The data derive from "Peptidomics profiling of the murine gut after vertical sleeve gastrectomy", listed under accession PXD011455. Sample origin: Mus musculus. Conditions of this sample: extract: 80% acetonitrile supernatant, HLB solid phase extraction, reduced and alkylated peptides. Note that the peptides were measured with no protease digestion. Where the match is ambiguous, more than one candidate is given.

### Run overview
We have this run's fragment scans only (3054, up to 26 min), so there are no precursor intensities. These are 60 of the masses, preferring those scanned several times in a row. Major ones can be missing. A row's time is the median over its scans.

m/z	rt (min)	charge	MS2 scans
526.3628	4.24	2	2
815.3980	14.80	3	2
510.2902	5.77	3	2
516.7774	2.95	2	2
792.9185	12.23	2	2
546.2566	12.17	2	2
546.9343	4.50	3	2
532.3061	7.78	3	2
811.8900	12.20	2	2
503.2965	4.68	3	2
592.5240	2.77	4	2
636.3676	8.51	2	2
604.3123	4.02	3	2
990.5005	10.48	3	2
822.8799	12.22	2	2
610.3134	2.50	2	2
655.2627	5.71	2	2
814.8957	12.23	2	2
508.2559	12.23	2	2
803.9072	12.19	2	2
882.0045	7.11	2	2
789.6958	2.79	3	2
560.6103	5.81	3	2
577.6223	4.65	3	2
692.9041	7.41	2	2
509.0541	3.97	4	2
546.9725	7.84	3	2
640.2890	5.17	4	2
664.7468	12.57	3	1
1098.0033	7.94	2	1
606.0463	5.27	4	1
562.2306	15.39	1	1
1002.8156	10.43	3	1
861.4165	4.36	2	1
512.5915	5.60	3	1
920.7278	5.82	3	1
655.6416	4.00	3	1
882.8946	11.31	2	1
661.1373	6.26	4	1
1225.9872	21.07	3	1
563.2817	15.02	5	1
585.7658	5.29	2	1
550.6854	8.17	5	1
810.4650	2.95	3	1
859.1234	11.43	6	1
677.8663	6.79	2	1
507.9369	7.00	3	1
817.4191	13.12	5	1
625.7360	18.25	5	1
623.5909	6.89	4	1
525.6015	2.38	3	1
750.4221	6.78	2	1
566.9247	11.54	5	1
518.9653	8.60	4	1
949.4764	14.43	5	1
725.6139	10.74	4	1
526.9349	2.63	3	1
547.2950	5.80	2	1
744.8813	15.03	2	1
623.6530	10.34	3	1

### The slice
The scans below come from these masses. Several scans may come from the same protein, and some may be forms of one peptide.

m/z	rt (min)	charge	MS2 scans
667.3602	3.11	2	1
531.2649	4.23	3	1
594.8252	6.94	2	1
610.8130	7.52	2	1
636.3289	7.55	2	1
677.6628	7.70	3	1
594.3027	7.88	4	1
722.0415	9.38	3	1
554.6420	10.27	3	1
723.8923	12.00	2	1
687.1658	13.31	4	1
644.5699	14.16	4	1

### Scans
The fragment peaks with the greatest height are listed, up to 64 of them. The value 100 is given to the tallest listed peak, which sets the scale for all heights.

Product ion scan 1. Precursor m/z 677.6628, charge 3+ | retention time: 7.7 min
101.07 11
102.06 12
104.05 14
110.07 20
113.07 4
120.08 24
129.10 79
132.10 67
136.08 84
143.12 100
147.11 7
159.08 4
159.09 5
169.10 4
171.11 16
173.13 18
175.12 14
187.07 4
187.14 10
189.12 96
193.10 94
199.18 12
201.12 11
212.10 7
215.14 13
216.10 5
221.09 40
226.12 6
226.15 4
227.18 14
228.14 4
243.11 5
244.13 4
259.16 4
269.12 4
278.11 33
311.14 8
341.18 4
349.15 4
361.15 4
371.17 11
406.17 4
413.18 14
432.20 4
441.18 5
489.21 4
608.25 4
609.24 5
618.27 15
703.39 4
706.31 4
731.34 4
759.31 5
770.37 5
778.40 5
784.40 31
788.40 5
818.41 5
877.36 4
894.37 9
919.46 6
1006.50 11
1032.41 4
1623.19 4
Likeliest peptide: GYGYGQGAGTLSTDKGESLGI (probable)
From: Cysteine and glycine-rich protein 1 (Csrp1, P97315)
Labelled peaks:
mz,ion
189.12,y2
193.10,a2
136.08,imm(Y)
132.10,y1
221.09,b2
278.11,b3
173.13,internal LS-28
171.11,y2-18
413.18,a4
215.14,internal TL
102.06,imm(E)
1006.50,y10
101.07,imm(Q)
201.12,internal LS
187.14,internal TL-28
894.37,b10-18
919.46,y9
243.11,internal GQG
609.24,b6-17
441.18,b4
159.08,internal GT
406.17,internal GYGQ
187.07,internal GE
244.13,internal DK
349.15,internal YGQ
703.39,y7
608.25,b6-18

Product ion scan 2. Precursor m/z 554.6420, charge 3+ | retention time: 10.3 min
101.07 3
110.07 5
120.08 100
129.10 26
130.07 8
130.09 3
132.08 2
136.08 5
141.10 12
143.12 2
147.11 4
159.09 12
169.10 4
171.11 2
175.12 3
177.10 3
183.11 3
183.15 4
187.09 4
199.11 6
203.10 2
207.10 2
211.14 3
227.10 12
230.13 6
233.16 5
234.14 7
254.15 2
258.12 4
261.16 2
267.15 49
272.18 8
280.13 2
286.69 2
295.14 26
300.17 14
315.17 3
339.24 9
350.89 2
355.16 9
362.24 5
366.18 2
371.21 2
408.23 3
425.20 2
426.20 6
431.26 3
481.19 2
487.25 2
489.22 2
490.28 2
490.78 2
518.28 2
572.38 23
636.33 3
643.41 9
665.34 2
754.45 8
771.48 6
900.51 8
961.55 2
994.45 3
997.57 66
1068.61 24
Likeliest peptide: FFLWAPEQAPLKSK (confident)
From: Destrin (Dstn, Q9R0P5)
Labelled peaks:
mz,ion
120.08,imm(F)
997.57,y9
267.15,a2
295.14,b2
129.10,y1-18
1068.61,y10
572.38,y5
300.17,internal LW
159.09,imm(W)
141.10,internal AP-28
227.10,internal PE
355.16,internal PEQ
643.41,y6
339.24,internal PLK
272.18,internal LW-28
900.51,y8
754.45,y7-17
234.14,y2
771.48,y7
230.13,internal WA-28
426.20,internal APEQ
199.11,internal PE-28
362.24,y3
233.16,internal FL-28
147.11,y1
169.10,internal AP
258.12,internal WA
183.15,internal PL-28
211.14,internal PL
101.07,imm(Q)
408.23,b3
130.09,y1-17
261.16,internal FL
665.34,b5
371.21,internal LWA
518.28,internal FLWA
286.69,y5^2
490.28,y9-18^2

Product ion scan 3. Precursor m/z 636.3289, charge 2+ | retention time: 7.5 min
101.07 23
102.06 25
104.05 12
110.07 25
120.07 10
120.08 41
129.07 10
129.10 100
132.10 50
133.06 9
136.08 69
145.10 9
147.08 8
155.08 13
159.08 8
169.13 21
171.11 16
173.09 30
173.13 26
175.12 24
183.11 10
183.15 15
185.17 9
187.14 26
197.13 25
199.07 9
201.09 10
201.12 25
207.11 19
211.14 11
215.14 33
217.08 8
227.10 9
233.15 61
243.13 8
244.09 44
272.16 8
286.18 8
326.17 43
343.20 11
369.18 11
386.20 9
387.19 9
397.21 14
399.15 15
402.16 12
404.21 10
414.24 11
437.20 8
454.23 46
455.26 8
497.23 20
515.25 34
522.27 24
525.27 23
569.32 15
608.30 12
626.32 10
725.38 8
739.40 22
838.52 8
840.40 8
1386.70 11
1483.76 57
Likeliest peptide: LGTDQPLDQATI (confident)
From: Calponin-1 (Cnn1, Q08091)
Labelled peaks:
mz,ion
233.15,y2
132.10,y1
454.23,internal DQPL
326.17,internal PLD
515.25,b5
215.14,y2-18
101.07,imm(Q)
525.27,internal PLDQA
739.40,y7-18
497.23,b5-18
171.11,b2
402.16,internal GTDQ
369.18,b4-18
414.24,y4-18
626.32,internal PLDQAT
387.19,b4
272.16,b3
725.38,b7
286.18,y3-18
840.40,b8

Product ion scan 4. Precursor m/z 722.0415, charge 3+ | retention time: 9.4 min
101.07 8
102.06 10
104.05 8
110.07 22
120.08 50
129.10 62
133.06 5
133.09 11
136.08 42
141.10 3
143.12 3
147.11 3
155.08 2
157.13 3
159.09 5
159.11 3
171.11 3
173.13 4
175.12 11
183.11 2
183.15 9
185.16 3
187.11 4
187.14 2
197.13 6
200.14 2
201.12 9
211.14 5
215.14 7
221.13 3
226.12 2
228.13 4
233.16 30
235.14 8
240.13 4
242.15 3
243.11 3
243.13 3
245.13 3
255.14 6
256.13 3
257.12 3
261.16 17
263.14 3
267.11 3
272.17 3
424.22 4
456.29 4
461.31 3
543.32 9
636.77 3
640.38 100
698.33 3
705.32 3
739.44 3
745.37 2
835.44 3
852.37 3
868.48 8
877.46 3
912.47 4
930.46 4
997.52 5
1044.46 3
Likeliest peptide: FLYMEKNQLEEVPSALPR (confident)
From: Prolargin (Prelp, Q9JK53)
Labelled peaks:
mz,ion
640.38,y6
120.08,imm(F)
136.08,imm(Y)
233.16,a2
261.16,b2
175.12,y1
102.06,imm(E)
183.15,internal LP-28
543.32,y5
104.05,imm(M)
101.07,imm(Q)
868.48,y8
215.14,internal LE-28
255.14,y2-17
197.13,internal VP
211.14,internal LP
997.52,y9
456.29,y4
424.22,b3
272.17,y2
739.44,y7
256.13,internal PSA
243.11,internal NQ
243.13,internal LE
242.15,internal QL

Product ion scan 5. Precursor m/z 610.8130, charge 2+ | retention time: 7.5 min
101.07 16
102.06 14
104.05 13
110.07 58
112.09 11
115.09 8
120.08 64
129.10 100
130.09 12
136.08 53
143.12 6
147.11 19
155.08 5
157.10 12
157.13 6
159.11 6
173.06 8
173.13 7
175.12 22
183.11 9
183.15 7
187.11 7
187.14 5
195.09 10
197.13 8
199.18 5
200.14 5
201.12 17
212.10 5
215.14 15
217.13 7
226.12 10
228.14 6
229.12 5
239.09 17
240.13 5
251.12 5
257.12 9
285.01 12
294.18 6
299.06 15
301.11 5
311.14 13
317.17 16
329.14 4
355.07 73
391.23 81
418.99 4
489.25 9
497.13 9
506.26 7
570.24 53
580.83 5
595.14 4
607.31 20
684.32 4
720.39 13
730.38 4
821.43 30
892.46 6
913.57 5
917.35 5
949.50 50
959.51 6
Likeliest peptide: GDVGATITDPFK (confident)
From: Destrin (Dstn, Q9R0P5)
Labelled peaks:
mz,ion
129.10,y1-18
391.23,y3
120.08,imm(F)
949.50,y9
821.43,y7
607.31,y5
147.11,y1
720.39,y6
130.09,y1-17
173.06,b2
506.26,y4
228.14,internal VGA
294.18,y2
329.14,b4

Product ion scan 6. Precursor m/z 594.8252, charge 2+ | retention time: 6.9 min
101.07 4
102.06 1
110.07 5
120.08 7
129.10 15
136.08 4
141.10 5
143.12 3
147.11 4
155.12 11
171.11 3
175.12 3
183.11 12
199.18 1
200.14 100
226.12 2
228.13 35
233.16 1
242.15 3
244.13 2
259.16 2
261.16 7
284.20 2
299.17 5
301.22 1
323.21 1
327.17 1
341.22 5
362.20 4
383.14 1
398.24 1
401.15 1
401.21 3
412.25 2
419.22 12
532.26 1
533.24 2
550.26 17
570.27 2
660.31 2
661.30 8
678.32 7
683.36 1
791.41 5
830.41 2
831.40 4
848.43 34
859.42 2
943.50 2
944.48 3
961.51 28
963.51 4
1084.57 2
Likeliest peptide: NIIGLQMGTNK (confident)
From: Calponin-1 (Cnn1, Q08091)
Labelled peaks:
mz,ion
200.14,a2
228.13,b2
848.43,y8
961.51,y9
550.26,y5
129.10,y1-18
419.22,y4
661.30,y6-17
678.32,y6
261.16,y2
299.17,internal GLQ
791.41,y7
341.22,b3
101.07,imm(Q)
362.20,y3
831.40,y8-17
147.11,y1
171.11,internal IG
143.12,internal IG-28
944.48,y9-17
242.15,internal LQ
401.21,y4-18
943.50,y9-18
660.31,y6-18
830.41,y8-18
244.13,y2-17
533.24,y5-17
412.25,internal IGLQ
284.20,internal IIG
532.26,y5-18
398.24,b4
323.21,b3-18

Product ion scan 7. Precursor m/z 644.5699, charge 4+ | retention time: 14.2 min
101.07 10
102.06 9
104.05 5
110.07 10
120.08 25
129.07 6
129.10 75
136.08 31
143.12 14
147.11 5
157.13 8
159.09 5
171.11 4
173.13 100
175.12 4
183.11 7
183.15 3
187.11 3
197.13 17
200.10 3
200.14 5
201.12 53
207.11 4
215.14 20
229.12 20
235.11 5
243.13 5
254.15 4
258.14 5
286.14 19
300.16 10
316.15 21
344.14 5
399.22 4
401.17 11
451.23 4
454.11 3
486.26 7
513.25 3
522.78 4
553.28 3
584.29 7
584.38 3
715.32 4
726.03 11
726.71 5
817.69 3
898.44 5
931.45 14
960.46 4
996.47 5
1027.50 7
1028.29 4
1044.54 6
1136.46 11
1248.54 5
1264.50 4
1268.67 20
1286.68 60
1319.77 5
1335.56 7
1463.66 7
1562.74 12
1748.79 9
Likeliest peptide: SLDLDGIIADVKAQYEEMANHSR (confident)
From: Keratin, type II cytoskeletal 7 (Krt7, Q9DCV7) (or a close relative)
Labelled peaks:
mz,ion
173.13,a2
201.12,b2
136.08,imm(Y)
316.15,b3
229.12,internal LD
286.14,internal LDG
931.45,y16^2
143.12,internal GI-28
1562.74,y13
1136.46,y9
401.17,internal DLDG
110.07,imm(H)
300.16,internal IAD
101.07,imm(Q)
1748.79,y15
102.06,imm(E)
183.11,b2-18
584.29,y5
1463.66,y12
1335.56,y11
104.05,imm(M)
200.14,internal KA
996.47,b18^2
344.14,internal DLD
171.11,internal GI
175.12,y1
715.32,y6
399.22,internal LDGI
200.10,internal AQ
513.25,y4

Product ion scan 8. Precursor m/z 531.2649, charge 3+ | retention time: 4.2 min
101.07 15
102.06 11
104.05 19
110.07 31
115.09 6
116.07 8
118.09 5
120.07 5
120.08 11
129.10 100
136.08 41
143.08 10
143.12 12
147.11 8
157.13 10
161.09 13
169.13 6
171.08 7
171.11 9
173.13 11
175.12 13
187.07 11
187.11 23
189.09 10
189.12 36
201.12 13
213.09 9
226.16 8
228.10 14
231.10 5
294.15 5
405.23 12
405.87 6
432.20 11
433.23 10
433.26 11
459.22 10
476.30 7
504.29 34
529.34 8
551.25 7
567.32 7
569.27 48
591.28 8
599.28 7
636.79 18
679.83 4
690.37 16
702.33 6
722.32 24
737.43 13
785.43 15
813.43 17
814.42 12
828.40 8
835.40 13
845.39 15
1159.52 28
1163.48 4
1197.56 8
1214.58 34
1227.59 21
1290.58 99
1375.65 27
Likeliest peptide: KSTDHPKYSDMIVA (probable)
From: Histone H1.0 (H1-0, P10922)
Labelled peaks:
mz,ion
1290.58,b11
569.27,b5
136.08,imm(Y)
189.12,y2
110.07,imm(H)
1159.52,b10
722.32,internal PKYSDM
104.05,imm(M)
636.79,b11-18^2
432.20,b4
171.11,y2-18
551.25,b5-18
702.33,b12^2
679.83,y12-18^2

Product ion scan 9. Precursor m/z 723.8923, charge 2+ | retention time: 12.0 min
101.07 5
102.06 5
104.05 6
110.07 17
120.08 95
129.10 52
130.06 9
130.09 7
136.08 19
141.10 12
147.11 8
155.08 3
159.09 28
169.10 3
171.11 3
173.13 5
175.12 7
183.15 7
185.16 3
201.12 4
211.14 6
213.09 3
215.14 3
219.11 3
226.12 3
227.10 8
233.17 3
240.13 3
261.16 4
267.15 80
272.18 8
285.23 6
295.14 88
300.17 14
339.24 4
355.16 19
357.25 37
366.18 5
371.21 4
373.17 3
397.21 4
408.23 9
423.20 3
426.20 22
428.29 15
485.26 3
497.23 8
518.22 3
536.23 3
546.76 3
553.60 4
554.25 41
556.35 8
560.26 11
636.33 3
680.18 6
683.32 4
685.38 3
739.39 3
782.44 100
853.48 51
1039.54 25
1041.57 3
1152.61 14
Compared with scan 2, the neutral mass is about 215.13 Da lighter. The peaks in common include that scan's b2, b3 and y1. Shifted by that mass: that scan's y5 to 357.25 (y3 here), y6 to 428.29 (y4 here), y7 to 556.35 (y5 here), y8 to 685.38 (y6 here), y9 to 782.44 (y7 here).
Likeliest peptide: FFLWAPEQAPLK (confident)
From: Destrin (Dstn, Q9R0P5)
Labelled peaks:
mz,ion
782.44,y7
120.08,imm(F)
295.14,b2
267.15,a2
129.10,y1-18
853.48,y8
357.25,y3
159.09,imm(W)
426.20,internal APEQ
355.16,internal PEQ
428.29,y4
300.17,internal LW
141.10,internal AP-28
408.23,b3
147.11,y1
227.10,internal PE
556.35,y5
272.18,internal LW-28
183.15,internal PL-28
130.09,y1-17
211.14,internal PL
102.06,imm(E)
101.07,imm(Q)
261.16,internal FL
371.21,internal LWA
339.24,y3-18
233.17,internal FL-28
169.10,internal AP
636.33,internal PEQAPL
685.38,y6

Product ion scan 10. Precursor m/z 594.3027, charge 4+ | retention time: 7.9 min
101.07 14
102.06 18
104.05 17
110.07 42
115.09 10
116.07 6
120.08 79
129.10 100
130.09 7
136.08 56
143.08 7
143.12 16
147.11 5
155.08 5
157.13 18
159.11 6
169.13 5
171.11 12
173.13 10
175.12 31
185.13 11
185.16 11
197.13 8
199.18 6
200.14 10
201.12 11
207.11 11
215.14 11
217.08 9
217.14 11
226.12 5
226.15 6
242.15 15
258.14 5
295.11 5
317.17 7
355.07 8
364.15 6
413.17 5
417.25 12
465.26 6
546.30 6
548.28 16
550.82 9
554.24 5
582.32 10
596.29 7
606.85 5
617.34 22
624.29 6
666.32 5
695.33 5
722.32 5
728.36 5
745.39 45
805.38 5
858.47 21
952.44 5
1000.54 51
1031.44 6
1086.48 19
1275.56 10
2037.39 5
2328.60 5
Likeliest peptide: STDHPKYSDMIVAAIQAEKNR (confident)
From: Histone H1.0 (H1-0, P10922)
Labelled peaks:
mz,ion
136.08,imm(Y)
1000.54,y9
745.39,y6
110.07,imm(H)
175.12,y1
617.34,y5
858.47,y7
102.06,imm(E)
104.05,imm(M)
242.15,internal VAA
101.07,imm(Q)
417.25,y3
1275.56,b11
1031.44,b9
465.26,y8^2
546.30,y4
728.36,y6-17
666.32,b6
722.32,internal PKYSDM
606.85,y11^2

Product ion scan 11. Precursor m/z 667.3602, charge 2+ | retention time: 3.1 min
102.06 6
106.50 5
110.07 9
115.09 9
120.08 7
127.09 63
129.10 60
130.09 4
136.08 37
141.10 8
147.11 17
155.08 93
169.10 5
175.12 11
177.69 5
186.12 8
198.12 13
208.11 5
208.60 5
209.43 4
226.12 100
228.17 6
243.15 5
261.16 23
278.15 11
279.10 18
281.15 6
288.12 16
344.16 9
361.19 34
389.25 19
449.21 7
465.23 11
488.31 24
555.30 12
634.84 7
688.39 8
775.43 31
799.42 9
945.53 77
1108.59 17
Likeliest peptide: GPAYGLSAEVKNK (confident)
From: Calponin-1 (Cnn1, Q08091)
Labelled peaks:
mz,ion
226.12,b3
155.08,b2
945.53,y9
127.09,a2
129.10,y1-18
136.08,imm(Y)
775.43,y7
488.31,y4
261.16,y2
389.25,y3
147.11,y1
1108.59,y10
288.12,internal SAE
198.12,a3
688.39,y6
141.10,internal PA-28
228.17,internal VK
102.06,imm(E)
243.15,y2-18
169.10,internal PA
208.11,b3-18
130.09,y1-17

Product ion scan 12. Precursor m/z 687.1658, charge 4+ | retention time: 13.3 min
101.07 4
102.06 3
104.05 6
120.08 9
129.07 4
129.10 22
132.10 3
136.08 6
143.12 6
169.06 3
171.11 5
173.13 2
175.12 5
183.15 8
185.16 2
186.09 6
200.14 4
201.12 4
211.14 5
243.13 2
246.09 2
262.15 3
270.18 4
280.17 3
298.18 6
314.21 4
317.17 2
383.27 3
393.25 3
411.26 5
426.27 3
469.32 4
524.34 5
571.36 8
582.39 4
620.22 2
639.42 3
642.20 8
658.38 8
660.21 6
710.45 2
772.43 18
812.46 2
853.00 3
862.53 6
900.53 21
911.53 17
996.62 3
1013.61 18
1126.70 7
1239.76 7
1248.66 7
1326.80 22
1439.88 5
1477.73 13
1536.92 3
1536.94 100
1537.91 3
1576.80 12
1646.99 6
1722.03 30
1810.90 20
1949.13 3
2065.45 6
Likeliest peptide: not identified

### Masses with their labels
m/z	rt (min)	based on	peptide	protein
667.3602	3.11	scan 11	GPAYGLSAEVKNK	Cnn1
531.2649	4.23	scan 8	KSTDHPKYSDMIVA	H1-0
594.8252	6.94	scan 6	NIIGLQMGTNK	Cnn1
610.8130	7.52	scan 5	GDVGATITDPFK	Dstn
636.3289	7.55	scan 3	LGTDQPLDQATI	Cnn1
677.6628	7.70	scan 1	GYGYGQGAGTLSTDKGESLGI	Csrp1
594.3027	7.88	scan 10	STDHPKYSDMIVAAIQAEKNR	H1-0
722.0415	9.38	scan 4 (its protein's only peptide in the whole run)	FLYMEKNQLEEVPSALPR	Prelp (rests on one peptide)
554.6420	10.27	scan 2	FFLWAPEQAPLKSK	Dstn
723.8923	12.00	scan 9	FFLWAPEQAPLK	Dstn
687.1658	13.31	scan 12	unlabelled	-
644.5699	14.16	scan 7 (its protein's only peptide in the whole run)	SLDLDGIIADVKAQYEEMANHSR	Krt7 (or a close relative) (rests on one peptide)

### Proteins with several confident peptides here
- Scans 2, 5 and 9: 3 peptides of Destrin (Dstn, Q9R0P5). These scans cover residues 58-69 and 101-114 of its 165 residues.
- Scans 3, 6 and 11: 3 peptides of Calponin-1 (Cnn1, Q08091). These scans cover residues 9-21, 162-172 and 193-204 of its 297 residues.
- Scans 8 and 10: 2 peptides of Histone H1.0 (H1-0, P10922). These scans cover residues 21-42 of its 194 residues.